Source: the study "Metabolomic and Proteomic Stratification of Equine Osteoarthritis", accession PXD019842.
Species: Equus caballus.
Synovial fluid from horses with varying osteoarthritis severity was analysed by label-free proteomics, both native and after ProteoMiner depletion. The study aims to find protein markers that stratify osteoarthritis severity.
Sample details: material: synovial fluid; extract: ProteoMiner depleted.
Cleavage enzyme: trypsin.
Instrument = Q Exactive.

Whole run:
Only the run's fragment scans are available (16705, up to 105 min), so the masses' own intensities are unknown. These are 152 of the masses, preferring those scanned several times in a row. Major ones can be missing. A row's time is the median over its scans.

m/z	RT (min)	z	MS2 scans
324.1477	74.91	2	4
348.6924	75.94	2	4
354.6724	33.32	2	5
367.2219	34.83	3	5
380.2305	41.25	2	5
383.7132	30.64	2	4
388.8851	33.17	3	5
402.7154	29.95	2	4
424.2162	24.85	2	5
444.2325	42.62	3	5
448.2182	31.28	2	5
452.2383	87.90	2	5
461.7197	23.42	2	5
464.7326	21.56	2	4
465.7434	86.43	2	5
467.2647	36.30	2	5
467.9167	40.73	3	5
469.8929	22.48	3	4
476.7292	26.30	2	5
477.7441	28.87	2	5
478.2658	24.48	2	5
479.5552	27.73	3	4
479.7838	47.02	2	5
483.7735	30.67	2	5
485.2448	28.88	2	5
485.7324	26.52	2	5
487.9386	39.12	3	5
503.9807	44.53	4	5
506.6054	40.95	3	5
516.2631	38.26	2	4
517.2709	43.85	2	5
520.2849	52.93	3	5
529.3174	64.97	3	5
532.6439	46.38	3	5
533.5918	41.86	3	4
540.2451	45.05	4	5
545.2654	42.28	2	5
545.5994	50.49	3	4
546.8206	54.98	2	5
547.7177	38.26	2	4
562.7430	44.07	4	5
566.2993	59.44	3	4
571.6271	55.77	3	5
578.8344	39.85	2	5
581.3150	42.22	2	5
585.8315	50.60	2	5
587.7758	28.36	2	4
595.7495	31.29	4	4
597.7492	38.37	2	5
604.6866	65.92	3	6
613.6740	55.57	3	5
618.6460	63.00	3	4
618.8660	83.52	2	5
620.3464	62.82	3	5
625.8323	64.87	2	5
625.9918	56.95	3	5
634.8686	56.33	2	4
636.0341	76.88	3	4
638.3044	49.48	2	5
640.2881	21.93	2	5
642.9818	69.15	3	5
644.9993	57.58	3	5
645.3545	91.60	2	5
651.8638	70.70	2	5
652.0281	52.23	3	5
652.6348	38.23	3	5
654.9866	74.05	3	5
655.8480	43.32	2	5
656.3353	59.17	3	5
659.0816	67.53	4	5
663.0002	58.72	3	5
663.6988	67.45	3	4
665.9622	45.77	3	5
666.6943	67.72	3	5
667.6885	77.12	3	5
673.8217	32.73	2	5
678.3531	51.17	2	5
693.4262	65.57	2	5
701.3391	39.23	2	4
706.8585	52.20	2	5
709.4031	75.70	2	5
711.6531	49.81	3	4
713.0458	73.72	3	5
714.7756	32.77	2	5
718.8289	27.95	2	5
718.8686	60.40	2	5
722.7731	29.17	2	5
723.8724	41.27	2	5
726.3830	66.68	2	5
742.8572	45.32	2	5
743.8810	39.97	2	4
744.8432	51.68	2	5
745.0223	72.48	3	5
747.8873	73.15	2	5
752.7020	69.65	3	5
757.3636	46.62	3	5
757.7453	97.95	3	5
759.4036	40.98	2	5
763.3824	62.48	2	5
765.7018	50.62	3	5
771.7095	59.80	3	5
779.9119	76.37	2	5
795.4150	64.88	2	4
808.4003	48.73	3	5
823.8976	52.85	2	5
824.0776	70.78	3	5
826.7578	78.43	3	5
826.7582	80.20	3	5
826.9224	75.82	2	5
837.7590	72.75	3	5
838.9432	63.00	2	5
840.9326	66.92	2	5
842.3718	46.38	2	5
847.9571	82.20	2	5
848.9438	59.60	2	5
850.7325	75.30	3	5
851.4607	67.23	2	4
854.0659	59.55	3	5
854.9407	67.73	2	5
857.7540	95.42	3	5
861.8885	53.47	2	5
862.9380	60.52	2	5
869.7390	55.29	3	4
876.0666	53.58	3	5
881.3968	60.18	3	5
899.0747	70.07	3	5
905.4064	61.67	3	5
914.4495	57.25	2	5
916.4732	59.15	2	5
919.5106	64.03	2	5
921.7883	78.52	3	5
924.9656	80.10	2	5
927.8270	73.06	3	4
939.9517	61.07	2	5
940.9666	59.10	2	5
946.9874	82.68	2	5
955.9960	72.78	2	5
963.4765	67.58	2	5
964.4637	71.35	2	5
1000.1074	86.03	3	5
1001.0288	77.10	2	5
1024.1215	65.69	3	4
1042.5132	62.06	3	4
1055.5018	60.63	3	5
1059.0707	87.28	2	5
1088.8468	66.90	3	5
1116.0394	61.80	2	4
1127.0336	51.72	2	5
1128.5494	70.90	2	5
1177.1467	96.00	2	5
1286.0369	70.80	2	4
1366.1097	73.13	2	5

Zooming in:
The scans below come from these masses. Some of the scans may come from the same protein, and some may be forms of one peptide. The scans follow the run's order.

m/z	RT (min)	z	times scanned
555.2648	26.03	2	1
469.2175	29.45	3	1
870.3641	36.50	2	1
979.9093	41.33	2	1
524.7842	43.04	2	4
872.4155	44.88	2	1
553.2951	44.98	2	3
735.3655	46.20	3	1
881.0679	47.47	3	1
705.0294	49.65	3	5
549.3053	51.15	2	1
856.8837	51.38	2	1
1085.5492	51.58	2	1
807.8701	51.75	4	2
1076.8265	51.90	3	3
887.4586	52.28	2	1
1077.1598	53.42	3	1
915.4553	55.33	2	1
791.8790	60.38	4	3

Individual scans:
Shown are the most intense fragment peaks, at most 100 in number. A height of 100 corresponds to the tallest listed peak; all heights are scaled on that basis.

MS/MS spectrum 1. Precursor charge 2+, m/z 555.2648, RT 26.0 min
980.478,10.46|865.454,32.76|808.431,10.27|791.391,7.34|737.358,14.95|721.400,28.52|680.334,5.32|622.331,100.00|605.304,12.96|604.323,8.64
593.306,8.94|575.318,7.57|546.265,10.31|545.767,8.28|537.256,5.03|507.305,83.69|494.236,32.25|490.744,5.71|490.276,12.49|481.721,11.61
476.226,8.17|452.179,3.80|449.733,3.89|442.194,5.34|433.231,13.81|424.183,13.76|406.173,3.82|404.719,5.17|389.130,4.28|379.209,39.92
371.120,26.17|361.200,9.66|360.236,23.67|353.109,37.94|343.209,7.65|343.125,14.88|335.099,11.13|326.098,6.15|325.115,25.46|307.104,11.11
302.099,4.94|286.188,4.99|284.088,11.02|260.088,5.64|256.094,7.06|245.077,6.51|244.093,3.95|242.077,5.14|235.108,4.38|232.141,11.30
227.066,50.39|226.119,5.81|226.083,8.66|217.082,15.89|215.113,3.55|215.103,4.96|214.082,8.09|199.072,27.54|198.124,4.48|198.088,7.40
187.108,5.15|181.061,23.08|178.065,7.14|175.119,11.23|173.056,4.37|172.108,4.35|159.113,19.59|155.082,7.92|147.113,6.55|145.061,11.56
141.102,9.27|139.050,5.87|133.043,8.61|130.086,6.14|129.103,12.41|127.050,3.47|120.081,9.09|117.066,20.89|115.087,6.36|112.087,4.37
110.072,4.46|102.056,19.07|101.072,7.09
Fragment matches: 622.331 [y5]; 507.305 [y4]; 227.066 [b2-H2O]; 865.454 [y8]; 721.400 [y6]; 371.120 [b4-H2O]; 360.236 [y3]; 117.066 [internal GS-CO]; 159.113 [internal SV-CO]; 102.056 [a1]; 217.082 [a2]; 433.231 [y8++]; 605.304 [y5-NH3]; 490.276 [y4-NH3]; 129.103 [y1-H2O]; 145.061 [internal GS]; 284.088 [b3-H2O]; 980.478 [y9]; 546.265 [p-H2O++]; 808.431 [y7]; 361.200 [y6++]; 120.081 [immonium F]; 604.323 [y5-H2O]; 476.226 [internal DFGR]; 343.209 [y3-NH3]; 147.113 [y1]; 245.077 [b2]; 130.086 [y1-NH3]; 490.744 [y9++]; 260.088 [internal DGS]; 404.719 [y7++]; 187.108 [internal SV]; 242.077 [internal DGS-H2O]; 286.188 [y2-NH3]; 215.103 [internal VD]; 302.099 [b3]; 112.087 [immonium R-NH3]; 173.056 [internal DG]; 389.130 [b4]; 127.050 [internal GS-H2O]
Candidate peptides:
#1 Q[Deamidated]DGSVDFGRK | firm, 99%

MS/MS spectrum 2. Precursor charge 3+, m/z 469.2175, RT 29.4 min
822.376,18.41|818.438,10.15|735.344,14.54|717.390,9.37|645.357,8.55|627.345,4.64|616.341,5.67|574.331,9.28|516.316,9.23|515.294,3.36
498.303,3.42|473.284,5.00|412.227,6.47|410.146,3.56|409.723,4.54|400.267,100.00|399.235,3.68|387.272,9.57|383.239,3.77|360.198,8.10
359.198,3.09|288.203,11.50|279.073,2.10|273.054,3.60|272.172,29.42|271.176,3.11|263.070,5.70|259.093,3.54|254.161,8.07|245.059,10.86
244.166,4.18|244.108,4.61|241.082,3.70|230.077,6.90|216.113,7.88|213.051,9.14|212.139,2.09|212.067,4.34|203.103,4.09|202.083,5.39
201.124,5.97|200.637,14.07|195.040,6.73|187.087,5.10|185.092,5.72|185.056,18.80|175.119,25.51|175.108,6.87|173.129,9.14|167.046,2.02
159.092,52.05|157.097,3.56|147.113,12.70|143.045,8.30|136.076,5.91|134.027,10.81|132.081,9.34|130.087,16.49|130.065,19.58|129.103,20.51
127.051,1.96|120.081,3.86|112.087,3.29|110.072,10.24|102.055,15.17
Fragment matches: 400.267 [y3]; 159.092 [immonium W]; 129.103 [y1-H2O]; 130.087 [y1-NH3]; 200.637 [y3++]; 147.113 [y1]; 818.438 [y7]; 717.390 [y6]; 213.051 [b2-NH3]; 230.077 [b2]; 616.341 [y5]; 202.083 [a2]; 409.723 [y7++]; 212.067 [b2-H2O]; 383.239 [y3-NH3]; 515.294 [y4]; 112.087 [immonium R-NH3]; 359.198 [y6++]
Candidate peptides:
#1 DNDGWTTTDPRK | firm, 99%

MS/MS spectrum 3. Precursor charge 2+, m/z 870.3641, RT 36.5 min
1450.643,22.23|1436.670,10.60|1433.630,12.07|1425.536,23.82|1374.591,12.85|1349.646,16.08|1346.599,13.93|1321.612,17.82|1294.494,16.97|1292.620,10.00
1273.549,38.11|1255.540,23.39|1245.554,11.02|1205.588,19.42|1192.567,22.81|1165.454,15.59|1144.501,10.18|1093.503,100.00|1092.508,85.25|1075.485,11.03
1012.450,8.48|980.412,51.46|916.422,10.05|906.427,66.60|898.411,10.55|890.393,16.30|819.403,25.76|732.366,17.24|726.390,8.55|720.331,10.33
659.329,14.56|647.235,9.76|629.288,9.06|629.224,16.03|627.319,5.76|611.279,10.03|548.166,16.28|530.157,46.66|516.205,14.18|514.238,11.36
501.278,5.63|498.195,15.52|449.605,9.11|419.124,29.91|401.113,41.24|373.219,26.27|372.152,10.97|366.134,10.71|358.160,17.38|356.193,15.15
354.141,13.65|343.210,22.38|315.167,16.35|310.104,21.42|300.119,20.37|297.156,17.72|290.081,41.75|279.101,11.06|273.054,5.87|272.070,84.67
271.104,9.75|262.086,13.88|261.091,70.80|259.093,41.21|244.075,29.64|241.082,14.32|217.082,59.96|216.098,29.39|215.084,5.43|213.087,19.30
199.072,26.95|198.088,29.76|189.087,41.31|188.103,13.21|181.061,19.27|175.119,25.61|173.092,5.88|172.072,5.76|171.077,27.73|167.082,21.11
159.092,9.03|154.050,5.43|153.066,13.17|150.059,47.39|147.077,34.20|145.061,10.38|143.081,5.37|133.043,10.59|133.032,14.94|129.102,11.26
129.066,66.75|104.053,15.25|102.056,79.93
Fragment matches: 1093.503 [y10]; 272.070 [b2-H2O]; 102.056 [a1]; 261.091 [y2-H2O]; 217.082 [internal SE]; 980.412 [y9]; 150.059 [y1]; 530.157 [b4-H2O]; 290.081 [b2]; 189.087 [internal TS]; 401.113 [b3-H2O]; 259.093 [internal EE]; 1273.549 [b11]; 419.124 [b3]; 171.077 [internal TS-H2O]; 199.072 [internal SE-H2O]; 1255.540 [b11-H2O]; 1192.567 [y11]; 1450.643 [y13]; 1321.612 [y12]; 358.160 [internal EEV]; 548.166 [b4]; 629.224 [b5-H2O]; 104.053 [immonium M]; 241.082 [internal EE-H2O]; 1346.599 [a12]; 262.086 [a2]; 1374.591 [b12]; 1433.630 [y13-NH3]; 279.101 [y2]; 1075.485 [y10-H2O]; 1245.554 [a11]; 366.134 [y3]; 133.043 [immonium C(cam)]; 898.411 [b7-H2O]; 1144.501 [b10]; 916.422 [b7]; 647.235 [b5]; 1012.450 [b8-H2O]; 172.072 [internal NG]
Candidate peptides:
#1 EC[Carbamidomethyl]EEVIRNGGETSEM | firm, 99%

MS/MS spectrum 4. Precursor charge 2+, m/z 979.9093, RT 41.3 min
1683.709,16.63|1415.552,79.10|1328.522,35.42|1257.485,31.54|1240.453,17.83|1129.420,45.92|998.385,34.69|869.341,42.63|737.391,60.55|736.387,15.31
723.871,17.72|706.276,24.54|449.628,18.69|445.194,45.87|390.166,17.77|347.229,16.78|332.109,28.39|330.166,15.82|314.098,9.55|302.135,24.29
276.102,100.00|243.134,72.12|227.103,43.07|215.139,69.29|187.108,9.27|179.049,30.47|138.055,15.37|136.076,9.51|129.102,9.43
Fragment matches: 276.102 [y2]; 1415.552 [y11]; 243.134 [b2]; 215.139 [a2]; 1129.420 [y8]; 445.194 [b4]; 869.341 [y6]; 1328.522 [y10]; 998.385 [y7]; 1257.485 [y9]; 179.049 [y1]; 332.109 [internal ESD]; 706.276 [y5]; 302.135 [internal SDV]; 1240.453 [y9-NH3]; 1683.709 [b14]; 330.166 [b3]; 314.098 [internal ESD-H2O]; 136.076 [immonium Y]; 187.108 [internal VS]
Candidate peptides:
#1 LESDVSAQMEYC[Carbamidomethyl]RNPC[Carbamidomethyl] | firm, 99%

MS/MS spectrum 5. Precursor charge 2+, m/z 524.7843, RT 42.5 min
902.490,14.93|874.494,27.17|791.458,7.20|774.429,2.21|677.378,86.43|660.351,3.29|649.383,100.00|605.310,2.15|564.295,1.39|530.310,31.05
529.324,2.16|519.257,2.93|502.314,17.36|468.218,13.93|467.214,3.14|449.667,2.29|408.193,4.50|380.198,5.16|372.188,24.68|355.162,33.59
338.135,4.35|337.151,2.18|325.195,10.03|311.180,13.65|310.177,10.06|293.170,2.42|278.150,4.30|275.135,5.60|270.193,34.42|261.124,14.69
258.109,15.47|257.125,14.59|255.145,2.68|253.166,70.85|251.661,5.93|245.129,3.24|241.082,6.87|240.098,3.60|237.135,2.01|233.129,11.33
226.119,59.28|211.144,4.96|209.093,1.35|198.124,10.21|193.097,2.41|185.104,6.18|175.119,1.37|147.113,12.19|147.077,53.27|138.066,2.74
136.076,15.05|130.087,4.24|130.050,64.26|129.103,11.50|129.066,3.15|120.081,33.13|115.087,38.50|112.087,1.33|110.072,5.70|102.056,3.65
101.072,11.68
Fragment matches: 649.383 [a5]; 677.378 [b5]; 253.166 [b2-NH3]; 130.050 [y1-NH3]; 226.119 [internal PQ]; 147.077 [y1]; 270.193 [b2]; 355.162 [y3-NH3]; 120.081 [immonium F]; 530.310 [b4]; 874.494 [a7]; 372.188 [y3]; 502.314 [a4]; 258.109 [y2-NH3]; 136.076 [immonium Y]; 902.490 [b7]; 261.124 [internal PY]; 257.125 [y2-H2O]; 101.072 [immonium Q]; 233.129 [internal PY-CO]; 198.124 [internal PQ-CO]; 275.135 [y2]; 408.193 [internal PYF]; 660.351 [b5-NH3]; 245.129 [internal FP]; 129.066 [y1-H2O]; 519.257 [y4]; 774.429 [b6]; 564.295 [internal RPYF]; 112.087 [immonium R-NH3]
Candidate peptides:
#1 IRPYFPQQ | firm, 99%

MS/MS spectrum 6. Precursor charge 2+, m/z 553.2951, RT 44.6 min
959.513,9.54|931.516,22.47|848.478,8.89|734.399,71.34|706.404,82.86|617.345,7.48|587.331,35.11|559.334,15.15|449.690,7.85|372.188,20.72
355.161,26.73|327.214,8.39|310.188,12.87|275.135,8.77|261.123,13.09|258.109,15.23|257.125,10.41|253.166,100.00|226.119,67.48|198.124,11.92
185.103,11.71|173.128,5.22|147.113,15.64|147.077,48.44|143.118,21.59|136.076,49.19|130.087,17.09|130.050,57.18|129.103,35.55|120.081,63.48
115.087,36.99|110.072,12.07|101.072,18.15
Relative to scan 5, the neutral mass is about 57.02 Da heavier. The peaks in common include that scan's y1, y2 and y3. Moved by the same mass: that scan's b2 to 327.214, b4 to 587.331, b5 to 734.399, b7 to 959.513.
Fragment matches: 706.404 [a5]; 734.399 [b5]; 226.119 [internal PQ]; 120.081 [immonium F]; 130.050 [y1-NH3]; 136.076 [immonium Y]; 147.077 [y1]; 587.331 [b4]; 355.161 [y3-NH3]; 931.516 [a7]; 143.118 [a1]; 372.188 [y3]; 101.072 [immonium Q]; 258.109 [y2-NH3]; 559.334 [a4]; 261.123 [internal PY]; 310.188 [b2-NH3]; 198.124 [internal PQ-CO]; 257.125 [y2-H2O]; 959.513 [b7]; 275.135 [y2]; 327.214 [b2]
Candidate peptides:
#1 [Carbamidomethyl]-IRPYFPQQ | fair, 75%

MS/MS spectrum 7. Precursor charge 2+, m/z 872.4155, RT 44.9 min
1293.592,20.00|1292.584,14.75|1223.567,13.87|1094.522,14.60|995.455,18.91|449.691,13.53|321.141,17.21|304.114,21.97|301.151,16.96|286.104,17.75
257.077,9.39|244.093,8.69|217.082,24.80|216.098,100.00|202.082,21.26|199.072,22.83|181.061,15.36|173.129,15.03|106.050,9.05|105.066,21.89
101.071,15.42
Fragment matches: 216.098 [y2-H2O]; 217.082 [y2-NH3]; 304.114 [y3-NH3]; 202.082 [b2]; 1293.592 [b12-H2O 13C]; 995.455 [b9]; 321.141 [y3]; 301.151 [b3]; 101.071 [immonium Q]; 1292.584 [b12-H2O]; 1094.522 [b10]; 1223.567 [b11]; 106.050 [y1]; 244.093 [internal NE]
Candidate peptides:
#1 NSVNELSHNVESISQS | good, 90%

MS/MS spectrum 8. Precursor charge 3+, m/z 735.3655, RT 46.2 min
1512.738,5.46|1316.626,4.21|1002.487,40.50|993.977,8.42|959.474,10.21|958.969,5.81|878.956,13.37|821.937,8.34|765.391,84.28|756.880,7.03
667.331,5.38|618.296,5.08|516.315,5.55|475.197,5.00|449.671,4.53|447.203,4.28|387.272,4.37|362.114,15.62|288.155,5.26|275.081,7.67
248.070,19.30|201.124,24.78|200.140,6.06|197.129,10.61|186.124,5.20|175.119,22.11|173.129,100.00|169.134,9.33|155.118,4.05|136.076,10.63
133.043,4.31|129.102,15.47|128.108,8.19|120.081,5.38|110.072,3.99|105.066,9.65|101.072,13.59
Fragment matches: 173.129 [a2]; 765.391 [y13++]; 1002.487 [y17++]; 201.124 [b2]; 175.119 [y1]; 248.070 [internal SC[Carbamidomethyl]]; 362.114 [internal SC[Carbamidomethyl]N]; 878.956 [y15++]; 197.129 [internal PV]; 959.474 [y16++ 13C]; 169.134 [internal PV-CO]; 993.977 [y17-NH3++]; 821.937 [y14++]; 275.081 [internal C[Carbamidomethyl]N]; 756.880 [y13-NH3++]; 958.969 [y16++]; 516.315 [y4]; 1512.738 [y13-NH3]; 667.331 [y11++]; 288.155 [b3]; 475.197 [internal SC[Carbamidomethyl]NI]; 387.272 [y3]; 133.043 [immonium C(cam)]; 1316.626 [y11-NH3]
Candidate peptides:
#1 TVSC[Carbamidomethyl]NIPVVSGREC[Carbamidomethyl]EEVIR | firm, 99%

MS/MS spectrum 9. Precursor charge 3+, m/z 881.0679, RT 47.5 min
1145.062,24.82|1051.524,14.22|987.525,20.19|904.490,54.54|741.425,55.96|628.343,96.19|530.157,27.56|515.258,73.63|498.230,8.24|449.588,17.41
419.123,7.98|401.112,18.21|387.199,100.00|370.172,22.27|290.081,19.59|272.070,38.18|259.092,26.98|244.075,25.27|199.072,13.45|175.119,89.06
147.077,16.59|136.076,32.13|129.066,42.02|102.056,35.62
Against scan 3, this peptide measures about 901.47 Da heavier. Recurring here: scan 3's b2 and b3. Shifted by that mass: that scan's y1 to 1051.524 (y8 here).
Fragment matches: 387.199 [y3]; 628.343 [y5]; 175.119 [y1]; 515.258 [y4]; 741.425 [y6]; 904.490 [y7]; 272.070 [b2-H2O]; 102.056 [a1]; 136.076 [immonium Y]; 530.157 [b4-H2O]; 259.092 [internal EE]; 370.172 [y3-NH3]; 987.525 [y8-CH4SO]; 290.081 [b2]; 401.112 [b3-H2O]; 1051.524 [y8]; 498.230 [y4-NH3]; 419.123 [b3]
Candidate peptides:
#1 EC[Carbamidomethyl]EEVIRNGGETSEM[Oxidation]YLIQPDR | good, 90%

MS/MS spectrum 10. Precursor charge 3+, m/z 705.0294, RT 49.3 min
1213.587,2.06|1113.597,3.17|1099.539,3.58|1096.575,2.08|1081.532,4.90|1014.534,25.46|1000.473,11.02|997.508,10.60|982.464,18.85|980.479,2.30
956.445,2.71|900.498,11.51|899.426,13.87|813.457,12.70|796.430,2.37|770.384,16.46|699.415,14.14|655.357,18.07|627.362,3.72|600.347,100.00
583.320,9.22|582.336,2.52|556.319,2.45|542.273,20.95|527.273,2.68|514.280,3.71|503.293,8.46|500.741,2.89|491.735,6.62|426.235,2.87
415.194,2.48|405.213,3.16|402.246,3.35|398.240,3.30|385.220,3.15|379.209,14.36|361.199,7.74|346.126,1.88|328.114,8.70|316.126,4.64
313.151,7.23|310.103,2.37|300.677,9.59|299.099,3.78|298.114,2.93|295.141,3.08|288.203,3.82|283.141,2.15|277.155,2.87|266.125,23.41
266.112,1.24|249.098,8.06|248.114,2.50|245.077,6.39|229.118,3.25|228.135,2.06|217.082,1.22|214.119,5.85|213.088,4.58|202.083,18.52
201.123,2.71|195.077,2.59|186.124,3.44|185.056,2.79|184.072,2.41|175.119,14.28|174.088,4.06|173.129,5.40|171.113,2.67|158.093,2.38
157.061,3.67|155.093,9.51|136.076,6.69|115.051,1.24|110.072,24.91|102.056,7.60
Fragment matches: 600.347 [y5]; 1014.534 [y9]; 110.072 [immonium H]; 266.125 [b2]; 542.273 [b4]; 982.464 [b8-H2O]; 202.083 [internal NS]; 655.357 [b5]; 770.384 [b6]; 379.209 [b3]; 175.119 [y1]; 699.415 [y6]; 899.426 [b7]; 813.457 [y7]; 900.498 [y8]; 1000.473 [b8]; 997.508 [y9-NH3]; 300.677 [y5++]; 583.320 [y5-NH3]; 328.114 [internal DET-H2O]; 503.293 [y4]; 249.098 [b2-NH3]; 361.199 [b3-H2O]; 102.056 [immonium E]; 313.151 [internal PTN]; 136.076 [immonium Y]; 491.735 [b8-H2O++]; 245.077 [internal DE]; 214.119 [internal VN]; 173.129 [internal TV-CO]; 1081.532 [b9-H2O]; 316.126 [internal NSN]; 174.088 [internal NS-CO]; 288.203 [y2]; 627.362 [a5]; 514.280 [a4]; 1099.539 [b9]; 186.124 [internal VN-CO]; 402.246 [y3]; 229.118 [internal ID]; 1113.597 [y10]; 405.213 [internal QLY]; 385.220 [y3-NH3]; 295.141 [internal PTN-H2O]; 298.114 [internal NSN-H2O]; 500.741 [b8++]; 426.235 [internal PTNI]; 277.155 [internal LY]; 201.123 [internal TV]; 582.336 [y5-H2O]; 248.114 [b2-H2O]; 415.194 [internal VNSN]; 184.072 [internal NS-H2O]; 158.093 [y1-NH3]; 796.430 [y7-NH3]; 1096.575 [y10-NH3]; 1213.587 [b10]; 228.135 [internal NI]; 346.126 [internal DET]; 217.082 [internal DE-CO]
Candidate peptides:
#1 HQLYIDETVNSNVPTNIR | firm, 99%

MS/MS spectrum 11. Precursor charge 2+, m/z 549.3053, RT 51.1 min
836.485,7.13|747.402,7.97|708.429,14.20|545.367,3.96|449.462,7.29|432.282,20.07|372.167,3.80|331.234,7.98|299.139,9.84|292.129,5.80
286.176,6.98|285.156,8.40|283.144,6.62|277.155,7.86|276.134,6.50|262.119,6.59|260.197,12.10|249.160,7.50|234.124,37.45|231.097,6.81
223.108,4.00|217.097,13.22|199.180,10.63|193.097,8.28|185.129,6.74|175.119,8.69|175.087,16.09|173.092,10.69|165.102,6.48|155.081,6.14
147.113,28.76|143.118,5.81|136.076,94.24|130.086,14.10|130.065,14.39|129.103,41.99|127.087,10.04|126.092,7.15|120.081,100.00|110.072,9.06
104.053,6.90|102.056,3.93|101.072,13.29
Fragment matches: 120.081 [immonium F]; 136.076 [immonium Y]; 129.103 [y1-H2O]; 234.124 [a2]; 147.113 [y1]; 432.282 [y4]; 708.429 [y6]; 130.086 [y1-NH3]; 101.072 [immonium Q]; 260.197 [y2]; 173.092 [internal TA]; 331.234 [y3]; 277.155 [internal YI]; 249.160 [internal YI-CO]; 836.485 [y7]; 286.176 [internal ITA]; 185.129 [internal AL]; 262.119 [b2]; 276.134 [internal FQ]; 155.081 [internal TA-H2O]; 292.129 [internal QY]; 545.367 [y5]; 372.167 [b3-H2O]
Candidate peptides:
#1 NFQYITALK | firm, 99%

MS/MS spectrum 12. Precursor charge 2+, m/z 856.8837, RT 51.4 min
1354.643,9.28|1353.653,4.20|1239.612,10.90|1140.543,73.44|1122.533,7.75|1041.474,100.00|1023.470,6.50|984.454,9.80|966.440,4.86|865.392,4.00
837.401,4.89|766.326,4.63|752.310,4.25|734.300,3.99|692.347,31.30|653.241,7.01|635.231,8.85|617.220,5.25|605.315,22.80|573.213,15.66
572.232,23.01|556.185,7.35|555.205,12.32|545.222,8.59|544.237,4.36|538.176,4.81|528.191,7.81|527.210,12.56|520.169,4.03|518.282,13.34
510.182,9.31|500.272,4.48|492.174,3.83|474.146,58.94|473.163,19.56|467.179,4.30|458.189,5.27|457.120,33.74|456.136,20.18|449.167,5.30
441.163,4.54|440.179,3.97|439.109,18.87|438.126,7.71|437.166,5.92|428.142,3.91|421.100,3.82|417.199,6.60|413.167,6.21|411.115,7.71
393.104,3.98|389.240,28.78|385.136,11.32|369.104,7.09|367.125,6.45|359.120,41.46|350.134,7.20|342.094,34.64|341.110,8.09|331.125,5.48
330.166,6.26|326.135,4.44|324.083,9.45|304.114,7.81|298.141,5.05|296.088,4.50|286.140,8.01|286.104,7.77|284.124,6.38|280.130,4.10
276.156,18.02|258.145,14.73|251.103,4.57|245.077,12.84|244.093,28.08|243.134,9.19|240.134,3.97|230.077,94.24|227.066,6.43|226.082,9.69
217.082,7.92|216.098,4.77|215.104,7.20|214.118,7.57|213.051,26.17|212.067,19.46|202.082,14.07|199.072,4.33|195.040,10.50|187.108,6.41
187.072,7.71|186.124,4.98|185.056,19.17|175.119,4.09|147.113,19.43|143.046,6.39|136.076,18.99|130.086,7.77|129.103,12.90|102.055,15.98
Fragment matches: 1041.474 [y9]; 230.077 [b2]; 1140.543 [y10]; 474.146 [b4]; 359.120 [b3]; 342.094 [b3-NH3]; 457.120 [b4-NH3]; 692.347 [y6]; 389.240 [y3]; 244.093 [internal NE]; 213.051 [b2-NH3]; 605.315 [y5]; 456.136 [b4-H2O]; 212.067 [b2-H2O]; 147.113 [y1]; 136.076 [immonium Y]; 276.156 [y2]; 102.055 [immonium E]; 573.213 [b5]; 258.145 [y2-H2O]; 202.082 [a2]; 518.282 [y4]; 129.103 [y1-H2O]; 245.077 [internal EN[Deamidated]]; 555.205 [b5-H2O]; 1239.612 [y11]; 984.454 [y8]; 226.082 [internal NE-H2O]; 1354.643 [y12]; 243.134 [internal EL]; 545.222 [a5]; 341.110 [b3-H2O]; 286.140 [internal VGE]; 217.082 [internal SE]; 304.114 [internal SSE]; 130.086 [y1-NH3]; 286.104 [internal SSE-H2O]; 1122.533 [y10-H2O]; 187.072 [internal GE]; 556.185 [b5-NH3]; 215.104 [internal N[Deamidated]V]; 350.134 [internal GEY]; 417.199 [internal SSEL]; 1023.470 [y9-H2O]; 227.066 [internal EN[Deamidated]-H2O]; 187.108 [internal N[Deamidated]V-CO]; 330.166 [internal SEL]; 437.166 [internal GEYS]; 331.125 [a3]; 458.189 [internal NEN[Deamidated]V]; 837.401 [y7-H2O]; 966.440 [y8-H2O]; 216.098 [internal NE-CO]; 251.103 [internal YS]; 500.272 [y4-H2O]; 199.072 [internal SE-H2O]; 467.179 [internal EYSS]
Candidate peptides:
#1 DNEN[Deamidated]VVGEYSSELEK | firm, 98%

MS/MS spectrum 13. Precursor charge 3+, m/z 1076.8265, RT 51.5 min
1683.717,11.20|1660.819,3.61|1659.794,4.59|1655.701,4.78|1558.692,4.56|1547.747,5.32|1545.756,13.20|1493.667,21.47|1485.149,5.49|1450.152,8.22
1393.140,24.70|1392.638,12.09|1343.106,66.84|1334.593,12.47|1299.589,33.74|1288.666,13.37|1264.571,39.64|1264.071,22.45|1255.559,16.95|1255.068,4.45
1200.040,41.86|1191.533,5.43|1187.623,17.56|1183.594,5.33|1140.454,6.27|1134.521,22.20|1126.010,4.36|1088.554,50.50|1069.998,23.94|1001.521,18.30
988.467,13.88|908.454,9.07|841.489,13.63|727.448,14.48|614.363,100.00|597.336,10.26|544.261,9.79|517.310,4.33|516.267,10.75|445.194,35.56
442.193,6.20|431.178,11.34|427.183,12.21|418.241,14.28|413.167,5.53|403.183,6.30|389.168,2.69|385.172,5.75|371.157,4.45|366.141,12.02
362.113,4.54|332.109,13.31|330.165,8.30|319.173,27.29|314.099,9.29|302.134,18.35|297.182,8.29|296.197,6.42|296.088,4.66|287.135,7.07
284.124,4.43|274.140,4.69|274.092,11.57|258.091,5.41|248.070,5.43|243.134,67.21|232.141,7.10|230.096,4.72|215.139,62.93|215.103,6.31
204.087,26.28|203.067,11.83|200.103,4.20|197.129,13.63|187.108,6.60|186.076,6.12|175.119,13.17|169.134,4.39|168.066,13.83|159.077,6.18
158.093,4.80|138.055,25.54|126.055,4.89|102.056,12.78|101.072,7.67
Against scan 4, this peptide measures about 1269.65 Da heavier. Recurring here: scan 4's b2, b3, b4 and b14. Shifted by that mass: scan 4's y2 to 1545.756 (y14 here).
Fragment matches: 614.363 [y6]; 243.134 [b2]; 1343.106 [y23++]; 215.139 [a2]; 1088.554 [y10]; 1200.040 [y20++]; 1264.571 [y21++ 13C]; 445.194 [b4]; 1299.589 [y22++]; 319.173 [y3]; 1393.140 [y24++ 13C]; 1069.998 [y18++]; 1264.071 [y21++]; 1134.521 [y19++]; 1493.667 [y26++]; 302.134 [internal SDV]; 1001.521 [y9]; 1187.623 [y11]; 1255.559 [y21-NH3++]; 727.448 [y7]; 418.241 [y4]; 988.467 [y17++]; 197.129 [internal PV]; 841.489 [y8]; 1288.666 [y12]; 332.109 [internal ESD]; 1545.756 [y14]; 175.119 [y1]; 102.056 [immonium E]; 1334.593 [y23-NH3++]; 427.183 [b4-H2O]; 1392.638 [y24++]; 203.067 [internal SD]; 431.178 [internal ESDV]; 1683.717 [b14]; 516.267 [a5]; 597.336 [y6-NH3]; 544.261 [b5]; 314.099 [internal ESD-H2O]; 908.454 [y16++]; 330.165 [b3]; 1450.152 [y25++]; 101.072 [immonium Q]; 232.141 [y2]; 287.135 [internal SAQ]; 187.108 [internal VS]; 296.197 [internal PVV]; 215.103 [internal DV]; 159.077 [internal SA]; 1485.149 [y26-NH3++]; 248.070 [internal SC[Carbamidomethyl]]; 1191.533 [y20-NH3++]; 258.091 [internal PC[Carbamidomethyl]]; 158.093 [y1-NH3]; 230.096 [internal PC[Carbamidomethyl]-CO]; 1659.794 [y15]; 362.113 [internal SC[Carbamidomethyl]N]; 1255.068 [y21-H2O++]; 284.124 [internal SDV-H2O]; 169.134 [internal PV-CO]; 1126.010 [y19-NH3++]; 517.310 [y5]; 200.103 [internal AQ]; 389.168 [internal SDVS]
Candidate peptides:
#1 LESDVSAQMEYC[Carbamidomethyl]RNPC[Carbamidomethyl]TVSC[Carbamidomethyl]NIPVVSGR | firm, 99%

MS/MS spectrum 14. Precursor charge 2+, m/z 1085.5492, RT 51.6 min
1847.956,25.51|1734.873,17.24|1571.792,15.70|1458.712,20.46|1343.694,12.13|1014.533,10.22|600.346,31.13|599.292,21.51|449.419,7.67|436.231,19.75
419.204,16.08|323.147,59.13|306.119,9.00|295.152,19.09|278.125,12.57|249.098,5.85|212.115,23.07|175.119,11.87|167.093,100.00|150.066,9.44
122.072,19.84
Fragment matches: 167.093 [a1]; 323.147 [b2]; 600.346 [y5]; 1847.956 [y16]; 599.292 [b4]; 1458.712 [y13]; 436.231 [b3]; 295.152 [a2]; 1734.873 [y15]; 419.204 [b3-NH3]; 1571.792 [y14]; 1343.694 [y12]; 175.119 [y1]; 1014.533 [y9]; 306.119 [b2-NH3]
Candidate peptides:
#1 [Carbamidomethyl]-HQLYIDETVNSNVPTNIR | speculative, 30%
#2 H[Carbamidomethyl]QLYIDETVNSNVPTNIR | speculative, 5%
Same sequence; the site is what is uncertain.

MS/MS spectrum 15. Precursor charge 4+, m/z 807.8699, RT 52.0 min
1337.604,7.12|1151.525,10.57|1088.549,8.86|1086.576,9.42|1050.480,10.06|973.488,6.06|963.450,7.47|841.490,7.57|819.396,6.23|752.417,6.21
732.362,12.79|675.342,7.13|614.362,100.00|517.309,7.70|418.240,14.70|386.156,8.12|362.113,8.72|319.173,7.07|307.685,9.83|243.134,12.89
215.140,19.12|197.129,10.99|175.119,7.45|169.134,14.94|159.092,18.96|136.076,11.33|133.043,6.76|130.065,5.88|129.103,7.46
The same neutral mass as scan 13, in a different charge state and at about the same time. The peaks in common include that scan's b2, y1, y3, y4, y5, y6, y8 and y10.
Fragment matches: 614.362 [y6]; 215.140 [a2]; 169.134 [internal PV-CO]; 418.240 [y4]; 243.134 [b2]; 136.076 [immonium Y]; 197.129 [internal PV]; 307.685 [y6++]; 1088.549 [y10]; 362.113 [internal SC[Carbamidomethyl]N]; 517.309 [y5]; 841.490 [y8]; 175.119 [y1]; 319.173 [y3]; 133.043 [immonium C(cam)]
Candidate peptides:
#1 LESDVSAQMEYC[Carbamidomethyl]RNPC[Carbamidomethyl]TVSC[Carbamidomethyl]NIPVVSGR | good, 90%

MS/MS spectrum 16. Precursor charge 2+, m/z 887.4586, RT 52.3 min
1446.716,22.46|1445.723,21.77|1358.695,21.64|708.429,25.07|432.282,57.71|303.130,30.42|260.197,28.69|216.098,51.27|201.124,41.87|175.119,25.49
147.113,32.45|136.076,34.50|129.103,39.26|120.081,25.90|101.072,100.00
Against scan 11, the neutral mass is about 676.31 Da heavier. Recurring here: that scan's y1, y2, y4 and y6.
Fragment matches: 101.072 [immonium Q]; 432.282 [y4]; 216.098 [internal SQ]; 201.124 [b2]; 129.103 [y1-H2O]; 136.076 [immonium Y]; 147.113 [y1]; 303.130 [internal SQS]; 260.197 [y2]; 120.081 [immonium F]; 708.429 [y6]; 1446.716 [y13 13C]; 1445.723 [y13]; 1358.695 [y12]
Candidate peptides:
#1 ISQSSSSNFQYITALK | good, 90%

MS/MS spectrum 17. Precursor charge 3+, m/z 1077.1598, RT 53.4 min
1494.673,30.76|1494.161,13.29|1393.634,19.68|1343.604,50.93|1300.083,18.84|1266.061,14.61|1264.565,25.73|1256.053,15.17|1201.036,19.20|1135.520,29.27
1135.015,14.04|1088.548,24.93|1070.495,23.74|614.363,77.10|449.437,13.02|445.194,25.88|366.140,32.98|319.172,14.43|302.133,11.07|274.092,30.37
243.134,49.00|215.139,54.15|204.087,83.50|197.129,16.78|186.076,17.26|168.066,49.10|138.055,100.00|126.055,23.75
Compared with scan 13, this peptide measures about 1.00 Da heavier. Shared peaks include scan 13's b2, b4, y3, y6 and y10. Shifted by that mass, divided by the ion's charge: scan 13's y18++ to 1070.495, y19++ to 1135.015, y21++ to 1264.565, y22++ to 1300.083, y23++ to 1343.604.
Fragment matches: 614.363 [y6]; 215.139 [a2]; 1343.604 [y23++]; 243.134 [b2]; 1494.673 [y26++ 13C]; 1135.520 [y19++ 13C]; 445.194 [b4]; 1264.565 [y21++]; 1088.548 [y10]; 1070.495 [y18++]; 1300.083 [y22++]; 197.129 [internal PV]; 1256.053 [y21-NH3++]; 319.172 [y3]; 1135.015 [y19++]; 1494.161 [y26++]; 302.133 [internal SDV]
Candidate peptides:
#1 LESDVSAQMEYC[Carbamidomethyl]RN[Deamidated]PC[Carbamidomethyl]TVSC[Carbamidomethyl]NIPVVSGR | fair, 80%

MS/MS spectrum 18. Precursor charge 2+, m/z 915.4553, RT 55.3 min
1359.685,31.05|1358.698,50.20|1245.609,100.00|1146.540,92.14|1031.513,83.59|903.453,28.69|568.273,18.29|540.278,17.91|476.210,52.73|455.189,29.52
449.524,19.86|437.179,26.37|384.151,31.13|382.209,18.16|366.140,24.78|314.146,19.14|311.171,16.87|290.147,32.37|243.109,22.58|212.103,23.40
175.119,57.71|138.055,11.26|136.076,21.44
Fragment matches: 1245.609 [y12]; 1146.540 [y11]; 1031.513 [y10]; 175.119 [y1]; 476.210 [y4]; 1358.698 [y13]; 290.147 [y2]; 384.151 [b5-NH3]; 455.189 [b6-NH3]; 903.453 [y8]; 212.103 [b3-H2O]; 243.109 [internal AGN]; 314.146 [internal AGNA]; 568.273 [b7-NH3]
Candidate peptides:
#1 GTAGNALVDGASQLVGEN[Deamidated]R | good, 90%

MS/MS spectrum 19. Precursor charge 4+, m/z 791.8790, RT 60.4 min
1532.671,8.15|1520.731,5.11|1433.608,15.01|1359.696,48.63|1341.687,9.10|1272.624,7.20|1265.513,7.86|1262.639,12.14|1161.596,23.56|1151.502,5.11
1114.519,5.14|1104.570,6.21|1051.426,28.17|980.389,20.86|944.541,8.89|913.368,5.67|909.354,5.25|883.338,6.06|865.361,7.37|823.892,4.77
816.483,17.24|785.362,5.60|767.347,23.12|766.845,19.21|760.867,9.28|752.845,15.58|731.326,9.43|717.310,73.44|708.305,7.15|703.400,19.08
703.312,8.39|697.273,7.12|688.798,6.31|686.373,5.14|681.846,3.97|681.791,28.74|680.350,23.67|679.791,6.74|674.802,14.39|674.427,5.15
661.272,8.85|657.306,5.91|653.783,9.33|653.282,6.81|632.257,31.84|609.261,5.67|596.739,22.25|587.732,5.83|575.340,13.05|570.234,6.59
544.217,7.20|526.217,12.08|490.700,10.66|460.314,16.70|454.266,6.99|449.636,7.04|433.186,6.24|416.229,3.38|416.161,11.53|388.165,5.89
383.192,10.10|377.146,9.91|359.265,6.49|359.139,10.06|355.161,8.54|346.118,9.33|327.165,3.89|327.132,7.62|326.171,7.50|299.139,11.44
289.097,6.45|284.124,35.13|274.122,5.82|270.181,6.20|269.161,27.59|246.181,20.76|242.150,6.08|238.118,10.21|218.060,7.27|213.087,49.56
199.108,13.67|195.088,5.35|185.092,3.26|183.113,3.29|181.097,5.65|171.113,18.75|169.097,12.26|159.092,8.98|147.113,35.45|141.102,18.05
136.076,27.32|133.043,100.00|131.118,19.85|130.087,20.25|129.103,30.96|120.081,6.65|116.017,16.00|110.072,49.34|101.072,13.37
Fragment matches: 133.043 [immonium C(cam)]; 717.310 [b15++]; 213.087 [internal PD]; 110.072 [immonium H]; 1359.696 [y12]; 147.113 [y1]; 284.124 [b3]; 632.257 [b13++]; 129.103 [y1-H2O]; 1051.426 [b11]; 680.350 [y12++]; 1161.596 [y10]; 767.347 [b16++ 13C]; 246.181 [y2]; 130.087 [y1-NH3]; 766.845 [b16++]; 703.400 [y6]; 171.113 [internal LG]; 141.102 [a2]; 816.483 [y7]; 460.314 [y4]; 1433.608 [b15]; 199.108 [internal PT]; 101.072 [immonium Q]; 575.340 [y5]; 169.097 [b2]; 1262.639 [y11]; 526.217 [b11++]; 416.161 [internal C[Carbamidomethyl]PTG]; 383.192 [internal PDLG]; 359.139 [internal C[Carbamidomethyl]PT]; 346.118 [internal GC[Carbamidomethyl]Q]; 1341.687 [y12-H2O]; 944.541 [y8]; 355.161 [b4]; 1532.671 [b16]; 326.171 [internal PDL]; 865.361 [b9]; 218.060 [internal GC[Carbamidomethyl]]; 544.217 [internal PTGC[Carbamidomethyl]Q]; 708.305 [b15-H2O++]; 679.791 [b14-H2O++]; 359.265 [y3]; 289.097 [internal C[Carbamidomethyl]Q]; 688.798 [b14++]; 433.186 [b9++]; 1104.570 [y9]; 270.181 [internal LGV]; 242.150 [internal QL]; 657.306 [internal PTGC[Carbamidomethyl]QL]; 274.122 [internal LC[Carbamidomethyl]]; 181.097 [internal PT-H2O]; 686.373 [y6-NH3]; 327.165 [a4]; 185.092 [internal PD-CO]
Candidate peptides:
#1 APDAGGC[Carbamidomethyl]VHADPDLGVLC[Carbamidomethyl]PTGC[Carbamidomethyl]QLQDTLVK | firm, 98%

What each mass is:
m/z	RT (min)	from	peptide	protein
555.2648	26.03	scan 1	Q[Deamidated]DGSVDFGRK	FGB
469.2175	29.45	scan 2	DNDGWTTTDPRK	FGB
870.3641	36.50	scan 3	EC[Carbamidomethyl]EEVIRNGGETSEM	FGB
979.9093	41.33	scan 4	LESDVSAQMEYC[Carbamidomethyl]RNPC[Carbamidomethyl]	FGB
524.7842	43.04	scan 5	IRPYFPQQ	FGB
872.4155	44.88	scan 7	NSVNELSHNVESISQS	FGB
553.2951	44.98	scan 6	[Carbamidomethyl]-IRPYFPQQ (uncertain)	FGB, if the peptide is right
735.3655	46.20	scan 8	TVSC[Carbamidomethyl]NIPVVSGREC[Carbamidomethyl]EEVIR	FGB
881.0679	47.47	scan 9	EC[Carbamidomethyl]EEVIRNGGETSEM[Oxidation]YLIQPDR	FGB
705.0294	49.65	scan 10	HQLYIDETVNSNVPTNIR	FGB
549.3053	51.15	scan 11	NFQYITALK	FGB
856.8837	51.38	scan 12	DNEN[Deamidated]VVGEYSSELEK	FGB
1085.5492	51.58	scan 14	[Carbamidomethyl]-HQLYIDETVNSNVPTNIR (only a guess)	FGB, if the peptide is right
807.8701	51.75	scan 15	LESDVSAQMEYC[Carbamidomethyl]RNPC[Carbamidomethyl]TVSC[Carbamidomethyl]NIPVVSGR	FGB
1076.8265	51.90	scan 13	LESDVSAQMEYC[Carbamidomethyl]RNPC[Carbamidomethyl]TVSC[Carbamidomethyl]NIPVVSGR	FGB
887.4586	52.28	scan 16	ISQSSSSNFQYITALK	FGB
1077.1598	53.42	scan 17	LESDVSAQMEYC[Carbamidomethyl]RN[Deamidated]PC[Carbamidomethyl]TVSC[Carbamidomethyl]NIPVVSGR (uncertain)	FGB, if the peptide is right
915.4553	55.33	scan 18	GTAGNALVDGASQLVGEN[Deamidated]R	FGB
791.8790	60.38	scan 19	APDAGGC[Carbamidomethyl]VHADPDLGVLC[Carbamidomethyl]PTGC[Carbamidomethyl]QLQDTLVK	FGB

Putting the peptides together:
- Scans 1, 2, 3, 4, 5, 7, 8, 9, 10, 11, 12, 13, 15, 16, 18 and 19: 15 peptides of Fibrinogen beta chain (FGB, F6PH38). These scans cover residues 93-122, 129-156, 168-200, 216-265, 290-299, 381-399, 415-426 and 488-495 of its 495 residues. Scans 6, 14 and 17 may belong here too.